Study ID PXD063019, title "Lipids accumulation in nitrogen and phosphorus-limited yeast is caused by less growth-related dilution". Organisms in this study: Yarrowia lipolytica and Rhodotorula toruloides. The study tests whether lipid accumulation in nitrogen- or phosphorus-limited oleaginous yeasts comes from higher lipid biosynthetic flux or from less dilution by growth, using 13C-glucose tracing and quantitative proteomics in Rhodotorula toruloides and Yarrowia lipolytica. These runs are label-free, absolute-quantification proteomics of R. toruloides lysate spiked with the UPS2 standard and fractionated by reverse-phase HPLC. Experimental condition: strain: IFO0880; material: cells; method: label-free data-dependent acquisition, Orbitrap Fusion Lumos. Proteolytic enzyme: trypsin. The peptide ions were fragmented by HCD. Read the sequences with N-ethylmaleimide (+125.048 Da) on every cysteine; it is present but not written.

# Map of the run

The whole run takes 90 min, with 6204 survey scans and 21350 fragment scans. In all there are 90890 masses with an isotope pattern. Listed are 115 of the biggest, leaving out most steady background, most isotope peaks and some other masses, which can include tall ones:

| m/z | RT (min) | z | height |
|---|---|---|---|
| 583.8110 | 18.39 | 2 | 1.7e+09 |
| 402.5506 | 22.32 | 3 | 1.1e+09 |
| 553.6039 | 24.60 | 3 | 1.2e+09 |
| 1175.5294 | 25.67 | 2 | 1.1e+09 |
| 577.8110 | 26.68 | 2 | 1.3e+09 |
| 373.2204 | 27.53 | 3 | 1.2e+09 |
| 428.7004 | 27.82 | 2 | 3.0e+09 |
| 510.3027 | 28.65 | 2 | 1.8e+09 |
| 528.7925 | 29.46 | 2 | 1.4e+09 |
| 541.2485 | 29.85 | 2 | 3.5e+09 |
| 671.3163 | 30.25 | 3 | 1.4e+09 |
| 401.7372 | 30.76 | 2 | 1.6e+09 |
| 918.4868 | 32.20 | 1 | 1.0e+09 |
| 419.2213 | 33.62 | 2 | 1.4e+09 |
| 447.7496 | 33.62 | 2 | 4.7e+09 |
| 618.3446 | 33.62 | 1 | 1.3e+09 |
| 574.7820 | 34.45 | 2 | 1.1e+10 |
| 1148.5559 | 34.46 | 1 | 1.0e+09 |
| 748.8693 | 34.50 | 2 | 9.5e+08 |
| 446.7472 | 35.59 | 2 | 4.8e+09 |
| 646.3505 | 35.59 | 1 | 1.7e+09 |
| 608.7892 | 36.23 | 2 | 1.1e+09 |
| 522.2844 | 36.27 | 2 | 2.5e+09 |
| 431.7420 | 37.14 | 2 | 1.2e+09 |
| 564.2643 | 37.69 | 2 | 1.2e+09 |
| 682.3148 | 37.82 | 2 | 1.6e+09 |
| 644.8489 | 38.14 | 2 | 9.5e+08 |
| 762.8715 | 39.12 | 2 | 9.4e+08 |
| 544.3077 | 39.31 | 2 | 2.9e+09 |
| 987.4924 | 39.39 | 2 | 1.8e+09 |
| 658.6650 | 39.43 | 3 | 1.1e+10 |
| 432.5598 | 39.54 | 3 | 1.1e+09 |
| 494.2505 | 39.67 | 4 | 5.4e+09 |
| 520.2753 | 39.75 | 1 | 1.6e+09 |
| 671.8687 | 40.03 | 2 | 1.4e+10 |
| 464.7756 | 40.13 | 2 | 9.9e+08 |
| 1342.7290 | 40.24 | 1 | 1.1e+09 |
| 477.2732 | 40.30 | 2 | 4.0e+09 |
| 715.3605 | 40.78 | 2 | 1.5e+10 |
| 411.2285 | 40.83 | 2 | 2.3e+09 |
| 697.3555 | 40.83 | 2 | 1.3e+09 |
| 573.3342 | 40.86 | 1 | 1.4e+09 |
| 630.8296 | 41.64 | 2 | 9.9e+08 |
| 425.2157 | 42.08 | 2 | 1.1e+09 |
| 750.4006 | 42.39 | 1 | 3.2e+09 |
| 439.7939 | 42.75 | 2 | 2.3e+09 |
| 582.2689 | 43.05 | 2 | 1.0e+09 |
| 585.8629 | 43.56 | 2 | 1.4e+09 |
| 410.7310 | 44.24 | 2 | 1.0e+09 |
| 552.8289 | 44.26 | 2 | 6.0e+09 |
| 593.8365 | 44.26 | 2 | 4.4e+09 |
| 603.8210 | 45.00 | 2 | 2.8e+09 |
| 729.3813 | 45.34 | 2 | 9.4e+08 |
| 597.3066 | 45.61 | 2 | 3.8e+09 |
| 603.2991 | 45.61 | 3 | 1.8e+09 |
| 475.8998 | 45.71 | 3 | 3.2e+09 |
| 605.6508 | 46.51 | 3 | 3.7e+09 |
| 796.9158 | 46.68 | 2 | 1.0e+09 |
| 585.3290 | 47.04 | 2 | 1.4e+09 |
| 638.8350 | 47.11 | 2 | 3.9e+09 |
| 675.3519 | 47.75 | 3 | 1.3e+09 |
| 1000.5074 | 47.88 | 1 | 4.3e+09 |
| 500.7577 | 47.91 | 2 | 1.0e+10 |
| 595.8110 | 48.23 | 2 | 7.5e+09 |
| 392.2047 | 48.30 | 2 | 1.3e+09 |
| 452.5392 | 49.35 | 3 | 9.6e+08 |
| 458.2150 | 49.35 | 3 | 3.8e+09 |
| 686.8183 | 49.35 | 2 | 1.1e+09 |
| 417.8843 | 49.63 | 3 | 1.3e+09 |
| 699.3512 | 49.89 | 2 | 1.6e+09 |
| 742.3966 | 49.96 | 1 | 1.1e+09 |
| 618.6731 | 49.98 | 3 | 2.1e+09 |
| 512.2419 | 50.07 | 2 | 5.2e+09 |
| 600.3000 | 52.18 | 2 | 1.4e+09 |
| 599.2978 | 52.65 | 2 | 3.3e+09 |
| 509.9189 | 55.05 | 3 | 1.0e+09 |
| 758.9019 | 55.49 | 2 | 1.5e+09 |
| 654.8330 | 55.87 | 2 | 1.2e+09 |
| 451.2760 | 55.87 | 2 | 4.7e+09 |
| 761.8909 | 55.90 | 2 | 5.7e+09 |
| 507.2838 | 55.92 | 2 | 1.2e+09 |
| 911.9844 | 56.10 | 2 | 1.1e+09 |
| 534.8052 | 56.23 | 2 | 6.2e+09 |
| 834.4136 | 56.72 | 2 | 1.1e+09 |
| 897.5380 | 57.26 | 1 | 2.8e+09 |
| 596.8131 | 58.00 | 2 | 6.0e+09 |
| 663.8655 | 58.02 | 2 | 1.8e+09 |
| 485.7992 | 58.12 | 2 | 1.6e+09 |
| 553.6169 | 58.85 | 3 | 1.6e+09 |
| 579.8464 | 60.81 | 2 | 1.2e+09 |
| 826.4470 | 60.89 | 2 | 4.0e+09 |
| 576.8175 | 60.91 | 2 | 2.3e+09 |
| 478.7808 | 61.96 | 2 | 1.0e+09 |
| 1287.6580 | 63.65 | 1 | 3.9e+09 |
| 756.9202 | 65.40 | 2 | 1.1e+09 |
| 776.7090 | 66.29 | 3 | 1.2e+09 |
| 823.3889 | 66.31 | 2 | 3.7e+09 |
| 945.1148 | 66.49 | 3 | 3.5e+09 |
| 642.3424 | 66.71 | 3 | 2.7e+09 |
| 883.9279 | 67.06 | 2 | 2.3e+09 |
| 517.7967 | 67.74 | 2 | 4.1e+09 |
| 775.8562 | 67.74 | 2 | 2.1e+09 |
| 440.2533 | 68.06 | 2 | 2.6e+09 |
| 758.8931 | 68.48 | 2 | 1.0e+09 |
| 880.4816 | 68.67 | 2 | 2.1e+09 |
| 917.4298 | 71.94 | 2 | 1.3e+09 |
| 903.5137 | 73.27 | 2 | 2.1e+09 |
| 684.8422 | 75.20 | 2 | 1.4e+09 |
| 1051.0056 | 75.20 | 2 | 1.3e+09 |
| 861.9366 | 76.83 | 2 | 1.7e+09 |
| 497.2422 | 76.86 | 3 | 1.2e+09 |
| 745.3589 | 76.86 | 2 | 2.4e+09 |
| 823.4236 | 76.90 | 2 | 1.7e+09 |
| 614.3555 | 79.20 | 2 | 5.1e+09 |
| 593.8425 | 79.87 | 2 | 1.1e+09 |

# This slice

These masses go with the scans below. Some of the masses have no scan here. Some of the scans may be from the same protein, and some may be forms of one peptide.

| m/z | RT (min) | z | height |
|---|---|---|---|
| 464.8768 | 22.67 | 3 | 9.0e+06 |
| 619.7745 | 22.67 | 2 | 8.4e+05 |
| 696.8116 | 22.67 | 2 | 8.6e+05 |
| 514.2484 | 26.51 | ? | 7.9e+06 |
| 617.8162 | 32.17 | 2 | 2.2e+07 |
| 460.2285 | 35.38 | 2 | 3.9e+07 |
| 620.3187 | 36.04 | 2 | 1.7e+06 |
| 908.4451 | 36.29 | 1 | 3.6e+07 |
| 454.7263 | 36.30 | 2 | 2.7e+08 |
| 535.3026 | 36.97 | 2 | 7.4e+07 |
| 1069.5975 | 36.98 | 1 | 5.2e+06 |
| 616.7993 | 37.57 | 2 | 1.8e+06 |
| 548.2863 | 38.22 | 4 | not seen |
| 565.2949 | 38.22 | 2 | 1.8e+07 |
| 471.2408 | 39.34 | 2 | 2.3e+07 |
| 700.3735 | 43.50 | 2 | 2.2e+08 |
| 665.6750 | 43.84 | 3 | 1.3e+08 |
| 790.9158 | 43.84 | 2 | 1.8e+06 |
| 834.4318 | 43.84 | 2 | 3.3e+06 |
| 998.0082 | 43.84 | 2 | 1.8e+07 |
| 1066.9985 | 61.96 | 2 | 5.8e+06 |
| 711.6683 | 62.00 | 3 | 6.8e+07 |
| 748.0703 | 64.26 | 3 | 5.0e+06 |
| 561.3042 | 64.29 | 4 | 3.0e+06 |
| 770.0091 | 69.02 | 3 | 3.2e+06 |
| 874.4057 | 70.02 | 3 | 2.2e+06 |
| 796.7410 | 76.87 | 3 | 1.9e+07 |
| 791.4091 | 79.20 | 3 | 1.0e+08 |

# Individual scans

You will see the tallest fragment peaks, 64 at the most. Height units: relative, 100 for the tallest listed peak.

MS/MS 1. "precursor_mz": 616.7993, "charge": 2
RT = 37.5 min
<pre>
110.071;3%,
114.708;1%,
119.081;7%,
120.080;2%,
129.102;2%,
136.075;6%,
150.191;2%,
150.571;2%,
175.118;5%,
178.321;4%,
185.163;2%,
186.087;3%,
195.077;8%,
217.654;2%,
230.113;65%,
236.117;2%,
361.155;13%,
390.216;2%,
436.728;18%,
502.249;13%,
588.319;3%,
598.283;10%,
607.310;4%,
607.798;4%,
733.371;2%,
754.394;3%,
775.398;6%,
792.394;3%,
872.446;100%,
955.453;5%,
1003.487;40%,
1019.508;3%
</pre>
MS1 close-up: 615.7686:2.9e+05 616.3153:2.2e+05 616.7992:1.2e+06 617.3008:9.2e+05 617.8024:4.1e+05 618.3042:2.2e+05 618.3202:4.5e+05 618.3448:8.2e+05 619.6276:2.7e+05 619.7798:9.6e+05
Labelled peaks:
175.118,y1 +R
775.398,y7
872.446,y8 +P
436.728,y8^2+
1003.487,y9 +M
502.249,y9^2+
230.113,b2 +TQ
361.155,b3 +M
607.798,prec-H2O^2+
Suggested sequence: TQMPGEDVTVR
Probability correct: 80%

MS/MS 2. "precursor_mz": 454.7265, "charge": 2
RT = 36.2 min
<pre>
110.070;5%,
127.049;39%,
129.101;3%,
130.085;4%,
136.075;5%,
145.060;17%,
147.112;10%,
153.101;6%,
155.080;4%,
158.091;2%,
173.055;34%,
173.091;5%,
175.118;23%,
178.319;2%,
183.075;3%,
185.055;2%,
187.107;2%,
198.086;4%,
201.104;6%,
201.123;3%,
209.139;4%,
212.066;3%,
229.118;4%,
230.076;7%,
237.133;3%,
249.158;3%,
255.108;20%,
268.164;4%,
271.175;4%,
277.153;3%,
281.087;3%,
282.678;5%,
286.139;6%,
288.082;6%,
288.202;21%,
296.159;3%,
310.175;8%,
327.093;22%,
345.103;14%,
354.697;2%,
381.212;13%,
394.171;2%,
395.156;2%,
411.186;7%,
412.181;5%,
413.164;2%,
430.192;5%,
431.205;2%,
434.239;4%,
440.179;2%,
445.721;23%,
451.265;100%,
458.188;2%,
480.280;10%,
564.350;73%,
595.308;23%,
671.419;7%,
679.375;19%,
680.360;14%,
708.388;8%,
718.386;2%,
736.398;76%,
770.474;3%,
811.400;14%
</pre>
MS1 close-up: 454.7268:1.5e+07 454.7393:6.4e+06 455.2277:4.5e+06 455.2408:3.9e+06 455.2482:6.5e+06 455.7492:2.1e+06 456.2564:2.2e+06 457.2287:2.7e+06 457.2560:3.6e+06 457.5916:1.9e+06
Labelled peaks:
175.118,y1 +R
288.202,y2 +L
451.265,y3 +Y
564.350,y4 +I
282.678,y4^2+
679.375,y5 +D
736.398,y6 +G
173.055,b2 +GD
230.076,b3 +G
345.103,b4 +D
458.188,b5 +I
158.091,y1-NH3
271.175,y2-NH3
434.239,y3-NH3
718.386,y6-H2O
212.066,b3-H2O
327.093,b4-H2O
440.179,b5-H2O
145.060,a2
430.192,a5
445.721,prec-H2O^2+
201.123,internal-DI-CO
229.118,internal-DI
249.158,internal-IY-CO
277.153,internal-IY
286.139,internal-GDI
288.082,internal-DGD
136.075,imm(Y)
Suggested sequence: GDGDIYLR
Probability correct: 99%
Likely co-fragmented peptide: EAIDVAYK (2+, m/z 454.74): y1 147.112, y2 310.175, y3 381.212, y4 480.280, y5 595.308, y6 708.388

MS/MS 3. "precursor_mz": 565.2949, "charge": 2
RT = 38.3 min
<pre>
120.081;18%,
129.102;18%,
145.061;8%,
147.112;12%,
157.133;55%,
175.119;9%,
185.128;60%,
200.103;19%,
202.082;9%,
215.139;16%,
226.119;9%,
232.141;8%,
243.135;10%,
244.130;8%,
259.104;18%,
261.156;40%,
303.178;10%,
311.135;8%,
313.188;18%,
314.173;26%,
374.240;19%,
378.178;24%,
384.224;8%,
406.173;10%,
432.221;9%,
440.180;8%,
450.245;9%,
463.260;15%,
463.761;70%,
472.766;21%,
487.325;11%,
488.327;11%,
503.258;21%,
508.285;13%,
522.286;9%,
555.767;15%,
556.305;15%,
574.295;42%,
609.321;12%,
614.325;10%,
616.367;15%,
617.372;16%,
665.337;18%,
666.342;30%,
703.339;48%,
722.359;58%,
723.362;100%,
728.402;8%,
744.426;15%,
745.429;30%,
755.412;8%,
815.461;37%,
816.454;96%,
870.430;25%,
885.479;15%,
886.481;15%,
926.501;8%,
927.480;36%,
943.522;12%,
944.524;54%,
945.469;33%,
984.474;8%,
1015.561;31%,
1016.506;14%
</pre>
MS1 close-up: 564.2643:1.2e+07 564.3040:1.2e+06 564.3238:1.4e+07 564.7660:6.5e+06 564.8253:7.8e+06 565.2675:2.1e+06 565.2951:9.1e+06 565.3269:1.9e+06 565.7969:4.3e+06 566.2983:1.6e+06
Labelled peaks:
175.119,y1 +R
432.221,y4 +DAA
503.258,y5 +A
574.295,y6 +A
703.339,y7 +E
945.469,y9 +EL
1016.506,y10 +A
185.128,b2 +LA
314.173,b3 +E
556.305,b5 +LE
609.321,b6-H2O
157.133,a2
Suggested sequence: LAELEAADAAR
Probability correct: 99%
Likely co-fragmented peptide: SGGGFGGSAFAGR (2+, m/z 564.26): b2 145.061, b3 202.082, y2 232.141, b4 259.104, y3 303.178, b5 406.173, y4 450.245, y7 665.337, y8 722.359

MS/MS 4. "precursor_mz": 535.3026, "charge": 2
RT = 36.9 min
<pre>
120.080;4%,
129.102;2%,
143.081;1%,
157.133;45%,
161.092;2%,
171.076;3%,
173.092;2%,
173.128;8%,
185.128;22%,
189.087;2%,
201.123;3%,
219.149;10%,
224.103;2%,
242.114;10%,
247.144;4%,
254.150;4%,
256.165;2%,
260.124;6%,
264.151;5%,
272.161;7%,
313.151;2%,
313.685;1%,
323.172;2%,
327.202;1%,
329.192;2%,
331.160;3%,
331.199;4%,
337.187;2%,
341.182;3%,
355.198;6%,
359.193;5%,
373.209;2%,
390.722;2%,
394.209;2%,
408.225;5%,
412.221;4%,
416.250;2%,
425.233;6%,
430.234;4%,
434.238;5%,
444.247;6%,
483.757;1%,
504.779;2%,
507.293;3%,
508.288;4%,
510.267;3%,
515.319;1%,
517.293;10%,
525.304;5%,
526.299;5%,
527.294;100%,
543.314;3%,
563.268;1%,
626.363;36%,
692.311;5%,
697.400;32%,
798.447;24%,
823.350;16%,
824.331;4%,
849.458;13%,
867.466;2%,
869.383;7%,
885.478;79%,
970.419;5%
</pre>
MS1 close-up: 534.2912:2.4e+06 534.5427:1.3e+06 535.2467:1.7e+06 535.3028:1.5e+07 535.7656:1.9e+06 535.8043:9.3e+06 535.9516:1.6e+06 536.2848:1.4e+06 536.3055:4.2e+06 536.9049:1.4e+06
Labelled peaks:
329.192,y3 +GPR
527.294,y5 +PT
264.151,y5^2+
626.363,y6 +V
313.685,y6^2+
697.400,y7 +A
885.478,y9 +ST
185.128,b2 +AL
272.161,b3 +S
373.209,b4 +T
444.247,b5 +A
543.314,b6 +V
510.267,y5-NH3
390.722,y8-H2O^2+
867.466,y9-H2O
434.238,y9-H2O^2+
254.150,b3-H2O
355.198,b4-H2O
525.304,b6-H2O
157.133,a2
416.250,a5
515.319,a6
526.299,prec-H2O^2+
161.092,internal-ST-CO
171.076,internal-ST-H2O
173.092,internal-TA
173.128,internal-LS-CO
189.087,internal-ST
201.123,internal-LS
242.114,internal-STA-H2O
260.124,internal-STA
359.193,internal-STAV
Suggested sequence: ALSTAVPTGPR
Probability correct: 99%

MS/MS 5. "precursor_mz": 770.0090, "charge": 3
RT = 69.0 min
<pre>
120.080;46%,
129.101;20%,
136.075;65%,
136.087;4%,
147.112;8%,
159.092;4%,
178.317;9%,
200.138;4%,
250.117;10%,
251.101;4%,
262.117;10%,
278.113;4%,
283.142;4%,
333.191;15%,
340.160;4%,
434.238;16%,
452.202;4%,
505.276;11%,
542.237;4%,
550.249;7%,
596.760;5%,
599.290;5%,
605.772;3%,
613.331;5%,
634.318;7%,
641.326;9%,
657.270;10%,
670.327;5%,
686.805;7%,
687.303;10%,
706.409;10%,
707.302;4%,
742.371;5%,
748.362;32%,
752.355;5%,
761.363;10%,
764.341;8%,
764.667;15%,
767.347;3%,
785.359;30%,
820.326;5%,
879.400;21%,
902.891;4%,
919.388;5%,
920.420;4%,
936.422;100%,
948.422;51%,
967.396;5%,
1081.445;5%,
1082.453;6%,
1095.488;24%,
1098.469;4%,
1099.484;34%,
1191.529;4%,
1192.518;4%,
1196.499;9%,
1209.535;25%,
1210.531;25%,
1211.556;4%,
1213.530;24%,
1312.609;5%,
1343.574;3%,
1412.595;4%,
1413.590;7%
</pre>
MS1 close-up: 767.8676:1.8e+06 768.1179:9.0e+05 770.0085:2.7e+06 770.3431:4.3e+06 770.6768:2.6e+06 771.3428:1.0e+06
Labelled peaks:
147.112,y1 +K
333.191,y2 +W
434.238,y3 +T
505.276,y4 +A
634.318,y5 +E
748.362,y6 +N
879.400,y7 +M
936.422,y8 +G
1099.484,y9 +Y
550.249,y9^2+
1213.530,y10 +N
599.290,b6
670.327,b7 +A
785.359,b8 +D
948.422,b9 +Y
1095.488,b10 +F
1209.535,b11 +N
686.805,b12^2+ +Y
129.101,y1-H2O
919.388,y8-NH3
1082.453,y9-NH3
1196.499,y10-NH3
1343.574,y11-NH3
767.347,b8-H2O
1191.529,b11-H2O
596.760,b11-NH3^2+
1412.595,b13-NH3
250.117,internal-NY-CO
262.117,internal-FN
278.113,internal-NY
340.160,internal-PGAN
542.237,internal-PGANMA
120.080,imm(F)
136.075,imm(Y)
159.092,imm(W)
687.303,b12^2+ isotope
1210.531,b11 isotope
1413.590,b13-NH3 isotope
Suggested sequence: KPGANMADYFNYGMNEATWK
Probability correct: 99%

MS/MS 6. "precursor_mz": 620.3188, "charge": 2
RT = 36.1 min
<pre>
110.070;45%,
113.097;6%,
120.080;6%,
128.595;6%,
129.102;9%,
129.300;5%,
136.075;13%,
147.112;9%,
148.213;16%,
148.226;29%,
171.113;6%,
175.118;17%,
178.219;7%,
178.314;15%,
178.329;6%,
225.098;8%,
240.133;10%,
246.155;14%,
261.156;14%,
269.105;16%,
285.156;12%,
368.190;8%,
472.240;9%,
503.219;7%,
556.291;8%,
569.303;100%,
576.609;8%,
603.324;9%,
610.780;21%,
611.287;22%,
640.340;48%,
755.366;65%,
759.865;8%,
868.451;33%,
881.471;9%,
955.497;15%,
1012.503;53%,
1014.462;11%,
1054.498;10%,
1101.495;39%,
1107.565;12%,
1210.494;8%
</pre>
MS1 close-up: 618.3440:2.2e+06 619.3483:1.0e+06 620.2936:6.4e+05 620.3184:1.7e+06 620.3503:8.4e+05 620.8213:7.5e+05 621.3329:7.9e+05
Labelled peaks:
175.118,y1 +R
569.303,y5
640.340,y6 +A
755.366,y7 +D
868.451,y8 +L
1012.503,y10 +GS
556.291,y11^2+ +V
285.156,b4
171.113,internal-AV
Suggested sequence: GAVGSLDAPPAER
Probability correct: 99%

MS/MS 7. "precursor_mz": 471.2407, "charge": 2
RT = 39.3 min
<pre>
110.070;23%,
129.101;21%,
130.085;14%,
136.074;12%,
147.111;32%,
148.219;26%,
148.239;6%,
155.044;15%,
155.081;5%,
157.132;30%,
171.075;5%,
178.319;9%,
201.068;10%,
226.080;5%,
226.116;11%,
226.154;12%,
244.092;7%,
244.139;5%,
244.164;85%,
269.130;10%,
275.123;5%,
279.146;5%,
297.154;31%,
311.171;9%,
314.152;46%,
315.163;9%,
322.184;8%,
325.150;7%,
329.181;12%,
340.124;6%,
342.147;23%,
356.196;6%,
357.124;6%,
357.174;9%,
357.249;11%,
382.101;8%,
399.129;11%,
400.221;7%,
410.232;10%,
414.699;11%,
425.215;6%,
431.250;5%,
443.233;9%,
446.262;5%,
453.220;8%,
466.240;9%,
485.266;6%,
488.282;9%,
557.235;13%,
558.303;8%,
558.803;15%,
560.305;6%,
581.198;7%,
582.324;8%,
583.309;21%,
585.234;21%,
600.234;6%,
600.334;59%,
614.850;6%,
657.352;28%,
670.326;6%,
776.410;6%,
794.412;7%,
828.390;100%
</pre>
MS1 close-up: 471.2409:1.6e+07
Labelled peaks:
147.111,y1 +K
244.164,y2 +P
357.249,y3 +I
600.334,y5 +QD
828.390,y6 +C
414.699,y6^2+
342.147,b2 +LC
585.234,b4 +QD
129.101,y1-H2O
130.085,y1-NH3
226.154,y2-H2O
582.324,y5-H2O
583.309,y5-NH3
314.152,a2
557.235,a4
244.092,internal-QD
357.124,internal-CQ
357.174,internal-QDI
Suggested sequence: LCQDIPK
Probability correct: 99%

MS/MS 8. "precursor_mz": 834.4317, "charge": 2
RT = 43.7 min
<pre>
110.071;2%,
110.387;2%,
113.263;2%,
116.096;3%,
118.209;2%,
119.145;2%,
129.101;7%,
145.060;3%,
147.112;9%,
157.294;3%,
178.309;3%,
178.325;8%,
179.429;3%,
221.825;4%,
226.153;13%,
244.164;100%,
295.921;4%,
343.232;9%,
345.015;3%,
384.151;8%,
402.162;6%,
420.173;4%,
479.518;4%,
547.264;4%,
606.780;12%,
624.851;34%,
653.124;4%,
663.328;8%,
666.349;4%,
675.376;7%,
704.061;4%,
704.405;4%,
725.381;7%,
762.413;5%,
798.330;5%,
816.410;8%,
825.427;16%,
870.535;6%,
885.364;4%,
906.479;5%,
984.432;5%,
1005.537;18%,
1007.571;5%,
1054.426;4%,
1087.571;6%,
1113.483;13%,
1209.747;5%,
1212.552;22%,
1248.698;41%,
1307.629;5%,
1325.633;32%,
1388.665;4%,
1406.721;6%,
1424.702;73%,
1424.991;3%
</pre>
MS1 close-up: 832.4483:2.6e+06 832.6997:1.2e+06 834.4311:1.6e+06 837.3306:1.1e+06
Labelled peaks:
147.112,y1 +K
244.164,y2 +P
343.232,y3 +V
870.535,y8
1007.571,y9 +H
1248.698,y12 +PSG
624.851,y12^2+
675.376,y13^2+ +T
762.413,y15^2+ +SS
145.060,b2 +SG
420.173,b5 +SST
798.330,b9
885.364,b10 +S
984.432,b11 +V
1113.483,b12 +E
1212.552,b13 +V
606.780,b13^2+
1325.633,b14 +L
663.328,b14^2+
1424.702,b15 +V
129.101,y1-H2O
226.153,y2-H2O
402.162,b5-H2O
1307.629,b14-H2O
825.427,prec-H2O^2+
110.071,imm(H)
Suggested sequence: SGSSTPSGHSVEVLVPK
Probability correct: 99%

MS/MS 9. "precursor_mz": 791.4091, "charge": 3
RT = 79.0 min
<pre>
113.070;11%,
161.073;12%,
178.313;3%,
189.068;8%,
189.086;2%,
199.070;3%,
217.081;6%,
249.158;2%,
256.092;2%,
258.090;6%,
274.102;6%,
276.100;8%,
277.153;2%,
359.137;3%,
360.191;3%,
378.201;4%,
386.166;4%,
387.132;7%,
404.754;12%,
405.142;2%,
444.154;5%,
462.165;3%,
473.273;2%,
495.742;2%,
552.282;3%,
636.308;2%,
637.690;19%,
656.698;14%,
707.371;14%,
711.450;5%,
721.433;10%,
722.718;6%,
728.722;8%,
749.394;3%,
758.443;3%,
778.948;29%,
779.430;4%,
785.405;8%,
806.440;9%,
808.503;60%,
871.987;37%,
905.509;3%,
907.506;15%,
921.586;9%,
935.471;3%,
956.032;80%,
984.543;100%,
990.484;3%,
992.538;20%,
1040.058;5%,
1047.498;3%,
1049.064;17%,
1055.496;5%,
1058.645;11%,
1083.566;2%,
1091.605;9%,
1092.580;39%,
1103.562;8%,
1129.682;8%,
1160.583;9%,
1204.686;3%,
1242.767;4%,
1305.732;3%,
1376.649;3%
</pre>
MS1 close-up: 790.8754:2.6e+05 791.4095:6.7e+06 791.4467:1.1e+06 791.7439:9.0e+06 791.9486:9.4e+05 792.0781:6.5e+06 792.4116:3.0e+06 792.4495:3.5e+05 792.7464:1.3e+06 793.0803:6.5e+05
Labelled peaks:
711.450,y6
808.503,y7 +P
404.754,y7^2+
921.586,y8 +L
1058.645,y9 +H
1129.682,y10 +A
1242.767,y11 +L
721.433,y13^2+ +AQ
778.948,y14^2+ +D
871.987,y15^2+ +W
907.506,y16^2+ +A
956.032,y17^2+ +P
984.543,y18^2+ +G
1049.064,y19^2+ +E
1092.580,y20^2+ +S
728.722,y20^3+
189.068,b2 +GM
276.100,b3 +S
405.142,b4 +E
462.165,b5 +G
1040.058,y19-H2O^2+
1083.566,y20-H2O^2+
258.090,b3-H2O
387.132,b4-H2O
444.154,b5-H2O
161.073,a2
785.405,prec-H2O^3+
189.086,internal-SE-CO
199.070,internal-SE-H2O
217.081,internal-SE
256.092,internal-SEG-H2O
274.102,internal-SEG
Suggested sequence: GMSEGPAWDAQLAHLPPVIVQR
Probability correct: 99%
Likely co-fragmented peptide: LYTLVSVVPTTNFK (2+, m/z 791.45): b2 277.153, b3 378.201, y6 707.371, y7 806.440, y8 905.509, y9 992.538, y10 1091.605, y11 1204.686, y12 1305.732

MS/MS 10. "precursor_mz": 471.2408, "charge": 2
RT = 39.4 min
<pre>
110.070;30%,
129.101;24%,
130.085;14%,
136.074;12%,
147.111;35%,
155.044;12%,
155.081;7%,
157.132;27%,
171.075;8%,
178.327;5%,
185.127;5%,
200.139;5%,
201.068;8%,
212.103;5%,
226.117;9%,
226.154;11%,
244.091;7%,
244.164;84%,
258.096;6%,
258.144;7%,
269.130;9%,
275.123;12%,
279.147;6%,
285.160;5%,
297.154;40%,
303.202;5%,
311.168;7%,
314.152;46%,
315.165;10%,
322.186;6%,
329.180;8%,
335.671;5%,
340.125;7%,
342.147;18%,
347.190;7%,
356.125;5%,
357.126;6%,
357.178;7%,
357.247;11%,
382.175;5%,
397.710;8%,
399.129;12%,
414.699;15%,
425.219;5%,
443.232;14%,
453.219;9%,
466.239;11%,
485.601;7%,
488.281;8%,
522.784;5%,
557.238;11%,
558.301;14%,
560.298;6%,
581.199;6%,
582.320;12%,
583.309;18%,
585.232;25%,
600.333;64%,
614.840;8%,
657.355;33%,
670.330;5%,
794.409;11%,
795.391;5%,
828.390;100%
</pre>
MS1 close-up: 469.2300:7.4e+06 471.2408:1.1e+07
The same precursor as scan 7 and at about the same time. Recurring here: scan 7's b2, b4, y1, y2, y3, y5, y6 and y6^2+.
Labelled peaks:
147.111,y1 +K
244.164,y2 +P
357.247,y3 +I
600.333,y5 +QD
828.390,y6 +C
414.699,y6^2+
342.147,b2 +LC
585.232,b4 +QD
129.101,y1-H2O
130.085,y1-NH3
226.154,y2-H2O
582.320,y5-H2O
583.309,y5-NH3
314.152,a2
557.238,a4
244.091,internal-QD
357.178,internal-QDI
Suggested sequence: LCQDIPK
Probability correct: 98%

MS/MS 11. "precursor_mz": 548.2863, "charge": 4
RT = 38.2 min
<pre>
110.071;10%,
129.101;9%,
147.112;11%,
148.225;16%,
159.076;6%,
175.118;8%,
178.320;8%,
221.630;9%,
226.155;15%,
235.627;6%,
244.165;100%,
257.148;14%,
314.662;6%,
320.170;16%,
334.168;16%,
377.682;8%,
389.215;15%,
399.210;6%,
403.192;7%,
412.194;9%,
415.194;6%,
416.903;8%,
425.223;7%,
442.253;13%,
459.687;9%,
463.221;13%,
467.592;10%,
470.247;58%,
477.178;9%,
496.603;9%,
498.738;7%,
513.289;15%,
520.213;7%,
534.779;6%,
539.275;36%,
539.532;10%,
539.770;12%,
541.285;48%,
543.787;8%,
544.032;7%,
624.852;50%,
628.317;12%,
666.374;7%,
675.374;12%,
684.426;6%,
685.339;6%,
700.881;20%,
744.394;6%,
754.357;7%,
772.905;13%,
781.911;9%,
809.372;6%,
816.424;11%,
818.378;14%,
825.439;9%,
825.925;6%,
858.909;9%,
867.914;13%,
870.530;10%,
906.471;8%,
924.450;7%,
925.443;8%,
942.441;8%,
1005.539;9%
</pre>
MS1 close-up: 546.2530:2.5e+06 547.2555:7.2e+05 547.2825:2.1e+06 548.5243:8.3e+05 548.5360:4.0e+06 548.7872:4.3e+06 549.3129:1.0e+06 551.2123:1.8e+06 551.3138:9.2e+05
Relative to scan 8, this peptide measures about 522.27 Da heavier. The peaks in common include scan 8's y1, y2, y8, y12^2+ and y13^2+. Shifted by that mass, divided by the ion's charge: scan 8's b5 to 942.441 (b12 here), b13^2+ to 867.914 (b20^2+ here), b14^2+ to 924.450 (b21^2+ here).
Labelled peaks:
147.112,y1 +K
244.165,y2 +P
684.426,y6
870.530,y8 +SV
624.852,y12^2+
416.903,y12^3+
675.374,y13^2+ +T
781.911,y16^2+ +GS(-h2o)S
825.439,y17^2+ +S
399.210,b5
470.247,b6 +A
235.627,b6^2+
541.285,b7 +A
628.317,b8 +S
314.662,b8^2+
685.339,b9 +G
754.357,b10 +S(-h2o)
377.682,b10^2+
942.441,b12 +ST
818.378,b19^2+
867.914,b20^2+ +V
924.450,b21^2+ +L
129.101,y1-H2O
226.155,y2-H2O
666.374,y13-H2O^2+
744.394,y15-H2O^2+
772.905,y16-H2O^2+
816.424,y17-H2O^2+
334.168,b9-H2O^2+
412.194,b11-H2O^2+
809.372,b19-H2O^2+
858.909,b20-H2O^2+
442.253,a6
513.289,a7
543.787,prec-H2O^4+
544.032,prec-NH3^4+
159.076,internal-AS
110.071,imm(H)
Suggested sequence: GRGAGAASGS(-h2o)STPSGHSVEVLVPK
Probability correct: 65%
Other possibilities: GRGAGAASGSS(-h2o)TPSGHSVEVLVPK [15%]; GRGAGAASGSST(-h2o)PSGHSVEVLVPK [10%]

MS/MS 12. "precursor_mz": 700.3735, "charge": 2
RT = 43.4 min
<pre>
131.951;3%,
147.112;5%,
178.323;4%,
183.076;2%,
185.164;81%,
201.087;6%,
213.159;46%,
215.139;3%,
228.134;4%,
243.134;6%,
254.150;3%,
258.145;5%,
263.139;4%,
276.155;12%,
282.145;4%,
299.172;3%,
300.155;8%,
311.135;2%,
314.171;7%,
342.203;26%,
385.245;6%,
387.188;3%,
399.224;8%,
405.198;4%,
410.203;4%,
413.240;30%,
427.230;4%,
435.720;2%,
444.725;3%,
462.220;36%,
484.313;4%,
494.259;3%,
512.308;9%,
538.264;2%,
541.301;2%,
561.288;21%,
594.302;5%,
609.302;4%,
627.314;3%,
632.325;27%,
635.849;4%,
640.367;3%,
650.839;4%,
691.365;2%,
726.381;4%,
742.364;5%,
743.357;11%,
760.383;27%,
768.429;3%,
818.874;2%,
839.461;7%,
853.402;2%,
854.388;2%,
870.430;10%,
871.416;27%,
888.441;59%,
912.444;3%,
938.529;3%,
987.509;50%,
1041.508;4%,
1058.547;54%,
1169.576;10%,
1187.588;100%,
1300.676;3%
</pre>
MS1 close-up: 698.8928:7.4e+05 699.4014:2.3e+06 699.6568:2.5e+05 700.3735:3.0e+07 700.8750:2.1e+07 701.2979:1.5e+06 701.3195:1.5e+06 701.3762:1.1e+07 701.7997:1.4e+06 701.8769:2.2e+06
Labelled peaks:
147.112,y1 +K
276.155,y2 +E
405.198,y3 +E
462.220,y4 +G
561.288,y5 +V
632.325,y6 +A
760.383,y7 +Q
888.441,y8 +Q
444.725,y8^2+
987.509,y9 +V
494.259,y9^2+
1058.547,y10 +A
1187.588,y11 +E
594.302,y11^2+
1300.676,y12 +I
650.839,y12^2+
213.159,b2 +VI
342.203,b3 +E
413.240,b4 +A
512.308,b5 +V
640.367,b6 +Q
768.429,b7 +Q
839.461,b8 +A
938.529,b9 +V
258.145,y2-H2O
387.188,y3-H2O
743.357,y7-NH3
870.430,y8-H2O
871.416,y8-NH3
435.720,y8-H2O^2+
1169.576,y11-H2O
185.164,a2
385.245,a4
484.313,a5
691.365,prec-H2O^2+
183.076,internal-EA-H2O
201.087,internal-EA
215.139,internal-IE-CO
228.134,internal-VQ
243.134,internal-IE
282.145,internal-EAV-H2O
299.172,internal-AVQ
300.155,internal-EAV
314.171,internal-IEA
427.230,internal-AVQQ
Suggested sequence: VIEAVQQAVGEEK
Probability correct: 99%

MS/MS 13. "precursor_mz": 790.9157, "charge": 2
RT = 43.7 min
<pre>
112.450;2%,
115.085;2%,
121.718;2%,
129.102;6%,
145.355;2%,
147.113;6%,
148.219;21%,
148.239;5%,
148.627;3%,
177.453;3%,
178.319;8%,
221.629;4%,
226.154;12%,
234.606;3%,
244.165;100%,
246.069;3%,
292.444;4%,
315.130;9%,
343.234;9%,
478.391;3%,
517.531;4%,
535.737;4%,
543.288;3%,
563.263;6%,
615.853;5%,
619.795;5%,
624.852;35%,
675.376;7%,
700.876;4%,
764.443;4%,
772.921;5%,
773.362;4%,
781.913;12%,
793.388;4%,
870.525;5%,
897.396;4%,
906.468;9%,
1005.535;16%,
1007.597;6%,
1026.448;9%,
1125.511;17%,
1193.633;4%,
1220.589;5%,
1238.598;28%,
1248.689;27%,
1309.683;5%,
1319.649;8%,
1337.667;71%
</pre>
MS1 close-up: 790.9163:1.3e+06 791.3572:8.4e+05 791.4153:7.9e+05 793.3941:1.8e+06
Against scan 8, the neutral mass is about 87.03 Da lighter. The two peak together, so the shorter may have broken off the longer in the ion source. The peaks in common include that scan's y1, y2, y3, y8, y12, y12^2+ and y13^2+. Shifted by that mass, divided by the ion's charge: scan 8's b11 to 897.396 (b10 here), b12 to 1026.448 (b11 here), b13 to 1125.511 (b12 here), b13^2+ to 563.263 (b12^2+ here), b14 to 1238.598 (b13 here).
Labelled peaks:
147.113,y1 +K
244.165,y2 +P
343.234,y3 +V
870.525,y8
1007.597,y9 +H
1248.689,y12 +PSG
624.852,y12^2+
675.376,y13^2+ +T
897.396,b10
1026.448,b11 +E
1125.511,b12 +V
563.263,b12^2+
1238.598,b13 +L
619.795,b13^2+
1337.667,b14 +V
129.102,y1-H2O
226.154,y2-H2O
615.853,y12-H2O^2+
315.130,b4-H2O
1220.589,b13-H2O
1319.649,b14-H2O
781.913,prec-H2O^2+
Suggested sequence: GSSTPSGHSVEVLVPK
Probability correct: 99%

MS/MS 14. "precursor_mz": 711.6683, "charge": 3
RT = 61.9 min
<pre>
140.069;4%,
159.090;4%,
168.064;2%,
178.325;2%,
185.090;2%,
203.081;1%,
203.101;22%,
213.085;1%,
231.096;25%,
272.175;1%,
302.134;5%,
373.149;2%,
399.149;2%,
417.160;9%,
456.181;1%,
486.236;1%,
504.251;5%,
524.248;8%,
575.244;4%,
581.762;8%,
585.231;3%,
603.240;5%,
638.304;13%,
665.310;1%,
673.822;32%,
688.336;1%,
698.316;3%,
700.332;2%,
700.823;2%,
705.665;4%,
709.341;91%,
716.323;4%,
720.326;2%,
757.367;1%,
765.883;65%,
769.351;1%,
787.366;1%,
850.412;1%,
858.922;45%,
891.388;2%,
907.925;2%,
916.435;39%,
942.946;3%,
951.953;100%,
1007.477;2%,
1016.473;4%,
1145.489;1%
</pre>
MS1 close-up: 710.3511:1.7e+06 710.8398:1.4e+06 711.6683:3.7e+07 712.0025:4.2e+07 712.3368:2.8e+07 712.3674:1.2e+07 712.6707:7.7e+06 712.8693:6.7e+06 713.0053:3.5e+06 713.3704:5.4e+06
Labelled peaks:
504.251,y6
720.326,y8 +SE
891.388,y10 +GN
524.248,y11^2+ +R
581.762,y12^2+ +D
638.304,y13^2+ +I
673.822,y14^2+ +A
709.341,y15^2+ +A
765.883,y16^2+ +L
858.922,y17^2+ +W
916.435,y18^2+ +D
951.953,y19^2+ +A
1016.473,y20^2+ +E
231.096,b2 +TE
302.134,b3 +A
417.160,b4 +D
603.240,b5 +W
716.323,b6 +L
787.366,b7 +A
486.236,y6-H2O
1145.489,y12-NH3
665.310,y14-NH3^2+
700.332,y15-H2O^2+
700.823,y15-NH3^2+
757.367,y16-NH3^2+
850.412,y17-NH3^2+
942.946,y19-H2O^2+
1007.477,y20-H2O^2+
213.085,b2-H2O
399.149,b4-H2O
585.231,b5-H2O
698.316,b6-H2O
769.351,b7-H2O
203.101,a2
575.244,a5
705.665,prec-H2O^3+
373.149,internal-ADW
159.090,imm(W)
Suggested sequence: TEADWLAAIDRGNSEGGASGR
Probability correct: 99%

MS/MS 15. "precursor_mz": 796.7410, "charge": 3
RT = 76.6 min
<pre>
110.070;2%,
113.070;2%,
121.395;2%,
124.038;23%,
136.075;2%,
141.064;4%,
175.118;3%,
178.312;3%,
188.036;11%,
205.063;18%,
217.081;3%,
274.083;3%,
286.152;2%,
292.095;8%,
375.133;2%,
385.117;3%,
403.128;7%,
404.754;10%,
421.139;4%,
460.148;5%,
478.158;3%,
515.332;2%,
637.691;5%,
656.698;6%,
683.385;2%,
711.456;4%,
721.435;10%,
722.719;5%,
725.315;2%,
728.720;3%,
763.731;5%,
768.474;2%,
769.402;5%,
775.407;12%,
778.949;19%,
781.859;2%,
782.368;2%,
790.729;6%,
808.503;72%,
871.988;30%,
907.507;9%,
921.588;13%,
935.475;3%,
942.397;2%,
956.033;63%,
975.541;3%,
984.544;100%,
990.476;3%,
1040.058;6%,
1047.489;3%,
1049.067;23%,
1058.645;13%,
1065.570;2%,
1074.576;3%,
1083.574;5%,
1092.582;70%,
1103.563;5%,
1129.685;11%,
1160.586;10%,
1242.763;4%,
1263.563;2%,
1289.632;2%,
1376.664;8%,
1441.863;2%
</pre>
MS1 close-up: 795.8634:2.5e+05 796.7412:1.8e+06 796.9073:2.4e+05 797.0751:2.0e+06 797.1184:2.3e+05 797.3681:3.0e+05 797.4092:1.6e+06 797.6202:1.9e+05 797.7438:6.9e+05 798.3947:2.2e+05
Relative to scan 9, the neutral mass is about 16.00 Da heavier. Shared peaks include that scan's y14^2+, y15^2+, y16^2+, y17^2+, y18^2+, y19^2+, y20^2+ and y20^3+. Shifted by that mass: scan 9's b2 to 205.063, b3 to 292.095, b4 to 421.139, b5 to 478.158.
Labelled peaks:
175.118,y1 +R
515.332,y4 +IVQ
711.456,y6 +PV
808.503,y7 +P
404.754,y7^2+
921.588,y8 +L
1058.645,y9 +H
1129.685,y10 +A
1242.763,y11 +L
1441.863,y13 +AQ
721.435,y13^2+
778.949,y14^2+ +D
871.988,y15^2+ +W
907.507,y16^2+ +A
956.033,y17^2+ +P
984.544,y18^2+ +G
1049.067,y19^2+ +E
1092.582,y20^2+ +S
728.720,y20^3+
205.063,b2 +GM(ox)
292.095,b3 +S
421.139,b4 +E
478.158,b5 +G
286.152,y2-NH3
975.541,y18-H2O^2+
1040.058,y19-H2O^2+
1083.574,y20-H2O^2+
141.064,b2-CH4SO
274.083,b3-H2O
403.128,b4-H2O
460.148,b5-H2O
725.315,b14-H2O^2+
781.859,b15-H2O^2+
775.407,prec-CH4SO^3+
217.081,internal-SE
110.070,imm(H)
Suggested sequence: GM(ox)SEGPAWDAQLAHLPPVIVQR
Probability correct: 99%

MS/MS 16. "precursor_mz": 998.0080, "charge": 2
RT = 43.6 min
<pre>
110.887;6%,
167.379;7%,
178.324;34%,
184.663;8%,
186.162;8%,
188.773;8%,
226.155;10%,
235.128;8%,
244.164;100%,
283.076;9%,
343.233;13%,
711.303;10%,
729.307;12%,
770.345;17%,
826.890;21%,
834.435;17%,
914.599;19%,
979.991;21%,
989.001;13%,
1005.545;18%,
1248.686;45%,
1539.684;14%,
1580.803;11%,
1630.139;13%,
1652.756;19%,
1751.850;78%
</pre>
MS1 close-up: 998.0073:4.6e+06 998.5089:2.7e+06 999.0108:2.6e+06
Compared with scan 8, this peptide measures about 327.15 Da heavier. The two peak together, so the shorter may have broken off the longer in the ion source. Shared peaks include that scan's y2, y3 and y12. Shifted by that mass, divided by the ion's charge: scan 8's b13 to 1539.684 (b18 here), b13^2+ to 770.345 (b18^2+ here), b14 to 1652.756 (b19 here), b14^2+ to 826.890 (b19^2+ here), b15 to 1751.850 (b20 here).
Labelled peaks:
244.164,y2 +PK
343.233,y3 +V
1248.686,y12
1580.803,y16
834.435,y17^2+ +S
1539.684,b18
770.345,b18^2+
1652.756,b19 +L
826.890,b19^2+
1751.850,b20 +V
226.155,y2-H2O
729.307,b10-H2O
989.001,prec-H2O^2+
Suggested sequence: GAGAASGSSTPSGHSVEVLVPK
Probability correct: 90%

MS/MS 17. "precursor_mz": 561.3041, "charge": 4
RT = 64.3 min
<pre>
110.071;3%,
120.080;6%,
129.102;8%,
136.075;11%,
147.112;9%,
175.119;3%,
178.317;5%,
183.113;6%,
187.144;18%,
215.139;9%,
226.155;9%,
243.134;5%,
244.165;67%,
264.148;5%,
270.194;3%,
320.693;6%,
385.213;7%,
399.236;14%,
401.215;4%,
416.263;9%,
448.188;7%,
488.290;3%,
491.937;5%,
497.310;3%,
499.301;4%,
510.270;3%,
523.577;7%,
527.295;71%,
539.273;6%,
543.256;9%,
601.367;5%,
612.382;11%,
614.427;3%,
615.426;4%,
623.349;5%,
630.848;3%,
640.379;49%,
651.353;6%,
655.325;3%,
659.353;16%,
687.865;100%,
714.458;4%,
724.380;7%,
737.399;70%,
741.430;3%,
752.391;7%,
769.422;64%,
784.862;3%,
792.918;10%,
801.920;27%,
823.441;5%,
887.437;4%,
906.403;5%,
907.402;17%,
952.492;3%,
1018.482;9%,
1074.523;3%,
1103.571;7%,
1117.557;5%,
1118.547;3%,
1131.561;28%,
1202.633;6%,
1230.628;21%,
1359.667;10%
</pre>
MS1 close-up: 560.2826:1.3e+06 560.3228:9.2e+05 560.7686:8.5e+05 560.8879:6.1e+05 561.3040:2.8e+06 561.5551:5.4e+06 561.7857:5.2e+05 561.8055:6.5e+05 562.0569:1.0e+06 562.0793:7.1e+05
Labelled peaks:
147.112,y1 +K
244.165,y2 +P
488.290,y4 +MI
651.353,y5 +Y
630.848,y10^2+
659.353,y11^2+ +G
687.865,y12^2+ +G
737.399,y13^2+ +V
491.937,y13^3+
801.920,y14^2+ +E
270.194,b2 +RL
399.236,b3 +E
527.295,b4 +Q
264.148,b4^2+
640.379,b5 +L
320.693,b5^2+
769.422,b6 +E
385.213,b6^2+
129.102,y1-H2O
226.155,y2-H2O
792.918,y14-H2O^2+
510.270,b4-NH3
623.349,b5-NH3
752.391,b6-NH3
499.301,a4
612.382,a5
741.430,a6
215.139,internal-LE-CO
243.134,internal-LE
136.075,imm(Y)
Suggested sequence: RLEQLEVGGQRPLDYMIPK
Probability correct: 99%

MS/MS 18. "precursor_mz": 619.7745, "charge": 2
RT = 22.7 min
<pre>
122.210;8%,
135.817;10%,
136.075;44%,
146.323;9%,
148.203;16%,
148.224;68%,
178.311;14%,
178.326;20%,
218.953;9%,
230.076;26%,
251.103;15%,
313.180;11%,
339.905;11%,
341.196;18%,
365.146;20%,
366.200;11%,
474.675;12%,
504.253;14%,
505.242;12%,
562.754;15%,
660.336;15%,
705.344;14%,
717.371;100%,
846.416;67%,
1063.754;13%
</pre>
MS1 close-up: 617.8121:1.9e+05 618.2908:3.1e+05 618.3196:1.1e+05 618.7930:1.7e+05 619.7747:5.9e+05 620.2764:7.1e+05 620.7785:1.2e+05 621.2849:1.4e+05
Labelled peaks:
341.196,y3 +HGK
504.253,y4 +Y
660.336,y6 +GV
717.371,y7 +G
846.416,y8 +E
505.242,y9^2+ +Y
562.754,y10^2+ +D
230.076,b3 +GGD
136.075,imm(Y)
Suggested sequence: GGDYEGGVYHGK
Probability correct: 99%

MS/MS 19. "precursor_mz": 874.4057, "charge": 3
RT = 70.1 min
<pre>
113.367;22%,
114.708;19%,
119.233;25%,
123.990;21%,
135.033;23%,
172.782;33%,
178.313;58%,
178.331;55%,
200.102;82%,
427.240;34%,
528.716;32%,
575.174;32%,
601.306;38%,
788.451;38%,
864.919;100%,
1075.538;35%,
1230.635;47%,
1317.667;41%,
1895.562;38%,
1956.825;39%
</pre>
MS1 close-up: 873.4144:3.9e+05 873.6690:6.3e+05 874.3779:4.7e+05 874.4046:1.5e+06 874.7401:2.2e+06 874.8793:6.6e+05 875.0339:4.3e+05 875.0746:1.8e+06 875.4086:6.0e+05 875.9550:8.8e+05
Labelled peaks: none made
Suggested sequence: no reliable match

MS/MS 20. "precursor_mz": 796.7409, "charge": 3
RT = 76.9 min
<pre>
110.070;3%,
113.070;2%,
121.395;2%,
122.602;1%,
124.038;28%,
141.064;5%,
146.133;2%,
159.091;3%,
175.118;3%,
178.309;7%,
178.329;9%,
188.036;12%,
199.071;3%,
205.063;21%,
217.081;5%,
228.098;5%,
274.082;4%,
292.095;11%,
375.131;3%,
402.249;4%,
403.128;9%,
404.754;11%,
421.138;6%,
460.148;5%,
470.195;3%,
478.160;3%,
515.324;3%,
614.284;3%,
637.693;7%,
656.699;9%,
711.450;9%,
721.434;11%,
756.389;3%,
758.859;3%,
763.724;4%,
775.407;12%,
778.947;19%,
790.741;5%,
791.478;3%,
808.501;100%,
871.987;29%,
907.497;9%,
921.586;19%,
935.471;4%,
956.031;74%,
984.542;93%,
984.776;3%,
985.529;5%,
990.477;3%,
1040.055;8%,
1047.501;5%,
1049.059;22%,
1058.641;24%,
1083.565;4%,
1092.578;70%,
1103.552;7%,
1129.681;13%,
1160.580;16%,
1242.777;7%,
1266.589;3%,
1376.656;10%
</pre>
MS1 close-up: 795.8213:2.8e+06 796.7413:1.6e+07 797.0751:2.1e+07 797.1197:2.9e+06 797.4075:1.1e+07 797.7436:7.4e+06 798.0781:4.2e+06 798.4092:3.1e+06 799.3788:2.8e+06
The same precursor as scan 15 and at about the same time. Recurring here: scan 15's y13^2+, y14^2+, y15^2+, y16^2+, y17^2+, y18^2+, y19^2+ and y20^2+.
Labelled peaks:
175.118,y1 +R
402.249,y3 +VQ
515.324,y4 +I
711.450,y6 +PV
808.501,y7 +P
404.754,y7^2+
921.586,y8 +L
1058.641,y9 +H
1129.681,y10 +A
721.434,y13^2+ +AQL
778.947,y14^2+ +D
871.987,y15^2+ +W
907.497,y16^2+ +A
956.031,y17^2+ +P
984.542,y18^2+ +G
1049.059,y19^2+ +E
1092.578,y20^2+ +S
205.063,b2 +GM(ox)
292.095,b3 +S
421.138,b4 +E
478.160,b5 +G
791.478,y7-NH3
1040.055,y19-H2O^2+
1083.565,y20-H2O^2+
141.064,b2-CH4SO
228.098,b3-CH4SO
274.082,b3-H2O
403.128,b4-H2O
460.148,b5-H2O
775.407,prec-CH4SO^3+
790.741,prec-H2O^3+
199.071,internal-SE-H2O
217.081,internal-SE
110.070,imm(H)
159.091,imm(W)
Suggested sequence: GM(ox)SEGPAWDAQLAHLPPVIVQR
Probability correct: 99%

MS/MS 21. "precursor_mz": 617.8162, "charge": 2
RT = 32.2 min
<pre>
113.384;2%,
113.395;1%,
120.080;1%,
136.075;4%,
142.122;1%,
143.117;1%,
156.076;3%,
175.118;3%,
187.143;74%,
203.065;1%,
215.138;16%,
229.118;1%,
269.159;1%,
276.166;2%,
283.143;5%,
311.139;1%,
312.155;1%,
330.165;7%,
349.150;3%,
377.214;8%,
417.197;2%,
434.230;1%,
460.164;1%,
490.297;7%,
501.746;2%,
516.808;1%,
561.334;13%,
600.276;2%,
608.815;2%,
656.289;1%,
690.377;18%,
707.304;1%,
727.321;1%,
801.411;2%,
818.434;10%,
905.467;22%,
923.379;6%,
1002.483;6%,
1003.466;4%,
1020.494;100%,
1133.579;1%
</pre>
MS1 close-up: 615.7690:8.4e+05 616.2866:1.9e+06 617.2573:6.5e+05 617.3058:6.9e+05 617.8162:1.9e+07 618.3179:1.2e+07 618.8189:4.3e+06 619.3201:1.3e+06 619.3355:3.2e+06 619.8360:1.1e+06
Labelled peaks:
175.118,y1 +R
276.166,y2 +T
377.214,y3 +T
490.297,y4 +L
561.334,y5 +A
690.377,y6 +E
818.434,y7 +Q
905.467,y8 +S
1020.494,y9 +D
1133.579,y10 +I
215.138,b2 +TI
330.165,b3 +D
417.197,b4 +S
801.411,y7-NH3
1002.483,y9-H2O
1003.466,y9-NH3
501.746,y9-H2O^2+
312.155,b3-H2O
656.289,b6-H2O
727.321,b7-H2O
187.143,a2
608.815,prec-H2O^2+
203.065,internal-DS
229.118,internal-ID
460.164,internal-DSQE
Suggested sequence: TIDSQEALTTR
Probability correct: 99%

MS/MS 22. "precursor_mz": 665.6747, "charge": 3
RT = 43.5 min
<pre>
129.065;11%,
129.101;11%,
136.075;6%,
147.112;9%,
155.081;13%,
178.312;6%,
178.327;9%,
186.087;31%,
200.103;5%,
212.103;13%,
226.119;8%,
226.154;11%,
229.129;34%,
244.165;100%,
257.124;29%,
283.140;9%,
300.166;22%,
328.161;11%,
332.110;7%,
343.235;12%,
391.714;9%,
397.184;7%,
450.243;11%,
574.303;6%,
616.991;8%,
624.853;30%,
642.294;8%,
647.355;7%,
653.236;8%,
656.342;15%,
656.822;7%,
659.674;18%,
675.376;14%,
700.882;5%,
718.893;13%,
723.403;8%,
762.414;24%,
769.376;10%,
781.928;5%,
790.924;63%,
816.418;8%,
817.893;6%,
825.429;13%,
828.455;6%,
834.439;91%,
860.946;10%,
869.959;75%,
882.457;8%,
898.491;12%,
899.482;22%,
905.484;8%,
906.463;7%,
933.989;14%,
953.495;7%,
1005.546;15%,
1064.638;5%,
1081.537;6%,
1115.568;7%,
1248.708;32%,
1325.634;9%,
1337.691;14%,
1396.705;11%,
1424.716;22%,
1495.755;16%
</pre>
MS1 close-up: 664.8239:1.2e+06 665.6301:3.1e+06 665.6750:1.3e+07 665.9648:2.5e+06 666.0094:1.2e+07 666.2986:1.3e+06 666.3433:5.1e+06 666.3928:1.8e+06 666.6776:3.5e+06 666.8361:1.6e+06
The same neutral mass as scan 16, at another charge and at about the same time. Recurring here: that scan's y2, y3, y12 and y17^2+.
Labelled peaks:
147.112,y1 +K
244.165,y2 +P
343.235,y3 +V
1248.708,y12
624.853,y12^2+
675.376,y13^2+ +T
718.893,y14^2+ +S
762.414,y15^2+ +S
790.924,y16^2+ +G
834.439,y17^2+ +S
869.959,y18^2+ +A
905.484,y19^2+ +A
933.989,y20^2+ +G
129.065,b2 +GA
186.087,b3 +G
257.124,b4 +A
328.161,b5 +A
129.101,y1-H2O
226.154,y2-H2O
825.429,y17-H2O^2+
860.946,y18-H2O^2+
397.184,b6-H2O
817.893,b19-H2O^2+
229.129,a4
300.166,a5
659.674,prec-H2O^3+
200.103,internal-AGA
Suggested sequence: GAGAASGSSTPSGHSVEVLVPK
Probability correct: 99%

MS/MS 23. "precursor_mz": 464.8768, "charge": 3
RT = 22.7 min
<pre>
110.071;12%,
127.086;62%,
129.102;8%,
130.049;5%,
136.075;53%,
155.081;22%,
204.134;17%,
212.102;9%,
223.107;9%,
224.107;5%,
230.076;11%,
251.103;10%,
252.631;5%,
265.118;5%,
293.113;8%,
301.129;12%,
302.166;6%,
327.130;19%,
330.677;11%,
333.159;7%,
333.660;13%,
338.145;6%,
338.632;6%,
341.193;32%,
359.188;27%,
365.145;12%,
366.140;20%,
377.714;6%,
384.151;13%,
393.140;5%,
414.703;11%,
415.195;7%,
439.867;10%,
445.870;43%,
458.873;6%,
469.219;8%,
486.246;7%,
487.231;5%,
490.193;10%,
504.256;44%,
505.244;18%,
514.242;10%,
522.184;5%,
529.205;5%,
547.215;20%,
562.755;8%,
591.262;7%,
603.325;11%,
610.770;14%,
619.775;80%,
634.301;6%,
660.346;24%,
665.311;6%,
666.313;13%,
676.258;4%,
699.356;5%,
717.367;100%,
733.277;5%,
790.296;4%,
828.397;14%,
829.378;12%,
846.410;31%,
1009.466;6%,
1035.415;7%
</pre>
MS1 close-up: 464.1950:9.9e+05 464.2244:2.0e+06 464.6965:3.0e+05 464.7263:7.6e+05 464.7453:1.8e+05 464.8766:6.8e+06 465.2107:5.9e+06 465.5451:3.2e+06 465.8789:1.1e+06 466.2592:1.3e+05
Compared with scan 18, this peptide measures about 154.07 Da heavier. The two peak together, so the shorter may have broken off the longer in the ion source. Recurring here: that scan's y3, y4, y6, y7, y8, y9^2+ and y10^2+. Moved by the same mass: that scan's b3 to 384.151 (b5 here).
Labelled peaks:
204.134,y2 +GK
341.193,y3 +H
504.256,y4 +Y
252.631,y4^2+
603.325,y5 +V
302.166,y5^2+
660.346,y6 +G
330.677,y6^2+
717.367,y7 +G
359.188,y7^2+
846.410,y8 +E
1009.466,y9 +Y
505.244,y9^2+
562.755,y10^2+ +D
591.262,y11^2+ +G
619.775,y12^2+ +G
445.870,y13^3+ +P
155.081,b2 +GP
212.102,b3 +G
384.151,b5 +GD
547.215,b6 +Y
676.258,b7 +E
733.277,b8 +G
790.296,b9 +G
129.102,y1-H2O
486.246,y4-H2O
487.231,y4-NH3
828.397,y8-H2O
829.378,y8-NH3
414.703,y8-H2O^2+
415.195,y8-NH3^2+
610.770,y12-H2O^2+
366.140,b5-H2O
529.205,b6-H2O
127.086,a2
458.873,prec-H2O^3+
230.076,internal-GGD
265.118,internal-YE-CO
293.113,internal-YE
301.129,internal-YH
327.130,internal-PGGD
393.140,internal-GGDY
490.193,internal-PGGDY
110.071,imm(H)
136.075,imm(Y)
Suggested sequence: GPGGDYEGGVYHGK
Probability correct: 99%

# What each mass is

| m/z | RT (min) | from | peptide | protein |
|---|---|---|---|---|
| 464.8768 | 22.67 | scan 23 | GPGGDYEGGVYHGK | RHTO0S07e01706g1_1 (A0A061B6R6) |
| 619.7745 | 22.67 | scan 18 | GGDYEGGVYHGK | RHTO0S07e01706g1_1 (A0A061B6R6) |
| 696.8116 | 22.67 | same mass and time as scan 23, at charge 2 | GPGGDYEGGVYHGK | RHTO0S07e01706g1_1 (A0A061B6R6) |
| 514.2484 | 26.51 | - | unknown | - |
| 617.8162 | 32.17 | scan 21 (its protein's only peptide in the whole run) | TIDSQEALTTR | ubiquitinyl hydrolase 1 (A0A0K3C9Q1) (rests on one peptide) |
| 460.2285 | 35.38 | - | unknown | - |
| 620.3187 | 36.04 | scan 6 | GAVGSLDAPPAER | RHTO0S07e01706g1_1 (A0A061B6R6) |
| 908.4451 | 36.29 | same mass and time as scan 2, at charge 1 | GDGDIYLR | 3'(2'),5'-bisphosphate nucleotidase (A0A0K3CNG3) |
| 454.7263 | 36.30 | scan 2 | GDGDIYLR | 3'(2'),5'-bisphosphate nucleotidase (A0A0K3CNG3) |
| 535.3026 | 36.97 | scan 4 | ALSTAVPTGPR | Pre-mRNA polyadenylation factor Fip1 domain-containing protein (A0A511KAB3) |
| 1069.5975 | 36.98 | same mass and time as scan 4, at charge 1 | ALSTAVPTGPR | Pre-mRNA polyadenylation factor Fip1 domain-containing protein (A0A511KAB3) |
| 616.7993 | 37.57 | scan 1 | TQMPGEDVTVR (uncertain) | Transportin-PC (A0A0K3CJP4), if the peptide is right |
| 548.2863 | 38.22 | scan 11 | GRGAGAASGS(-h2o)STPSGHSVEVLVPK (site uncertain) | K Homology domain-containing protein (A0A2T0ADL2) |
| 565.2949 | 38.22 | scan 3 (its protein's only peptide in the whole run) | LAELEAADAAR | Derlin (A0A0K3C4I1) (rests on one peptide) |
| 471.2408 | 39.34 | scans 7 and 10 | LCQDIPK | Transportin-PC (A0A0K3CJP4) |
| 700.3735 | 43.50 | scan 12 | VIEAVQQAVGEEK | 3'(2'),5'-bisphosphate nucleotidase (A0A0K3CNG3) |
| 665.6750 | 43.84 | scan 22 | GAGAASGSSTPSGHSVEVLVPK | K Homology domain-containing protein (A0A2T0ADL2) |
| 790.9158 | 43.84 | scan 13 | GSSTPSGHSVEVLVPK | K Homology domain-containing protein (A0A2T0ADL2) |
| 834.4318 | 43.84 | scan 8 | SGSSTPSGHSVEVLVPK | K Homology domain-containing protein (A0A2T0ADL2) |
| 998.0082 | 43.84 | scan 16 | GAGAASGSSTPSGHSVEVLVPK | K Homology domain-containing protein (A0A2T0ADL2) |
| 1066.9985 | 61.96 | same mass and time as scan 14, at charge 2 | TEADWLAAIDRGNSEGGASGR | 3'(2'),5'-bisphosphate nucleotidase (A0A0K3CNG3) |
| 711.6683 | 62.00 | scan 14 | TEADWLAAIDRGNSEGGASGR | 3'(2'),5'-bisphosphate nucleotidase (A0A0K3CNG3) |
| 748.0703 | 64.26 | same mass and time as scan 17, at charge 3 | RLEQLEVGGQRPLDYMIPK | Transportin-PC (A0A0K3CJP4) |
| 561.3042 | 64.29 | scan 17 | RLEQLEVGGQRPLDYMIPK | Transportin-PC (A0A0K3CJP4) |
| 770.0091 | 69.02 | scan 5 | KPGANMADYFNYGMNEATWK | Pre-mRNA polyadenylation factor Fip1 domain-containing protein (A0A511KAB3) |
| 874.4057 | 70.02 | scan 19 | unknown | - |
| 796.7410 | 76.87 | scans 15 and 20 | GM(ox)SEGPAWDAQLAHLPPVIVQR | Transportin-PC (A0A0K3CJP4) |
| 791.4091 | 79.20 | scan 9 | GMSEGPAWDAQLAHLPPVIVQR | Transportin-PC (A0A0K3CJP4) |

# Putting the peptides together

- Scans 2, 12 and 14: 3 peptides of 3'(2'),5'-bisphosphate nucleotidase (FGENESH: predicted gene_13.209, A0A0K3CNG3). These scans cover residues 121-141, 273-280 and 341-353 of its 354 residues.
- Scans 4 and 5: 2 peptides of Pre-mRNA polyadenylation factor Fip1 domain-containing protein (Rt10032_c02g0952, A0A511KAB3). These scans cover residues 216-235 and 492-502 of its 737 residues.
- Scans 6, 18 and 23: 3 peptides of RHTO0S07e01706g1_1 (RHTO0S_07e01706g, A0A061B6R6). These scans cover residues 51-64 and 128-140 of its 401 residues.
- Scans 7, 9, 10, 15, 17 and 20: 3 peptides of Transportin-PC (FGENESH: predicted gene_9.360, A0A0K3CJP4). These scans cover residues 154-179 and 893-914 of its 921 residues. Scan 1 may belong here too.
- Scans 8, 11, 13, 16 and 22: 4 peptides of K Homology domain-containing protein (AAT19DRAFT_13109, A0A2T0ADL2). These scans cover residues 1140-1163 of its 1363 residues.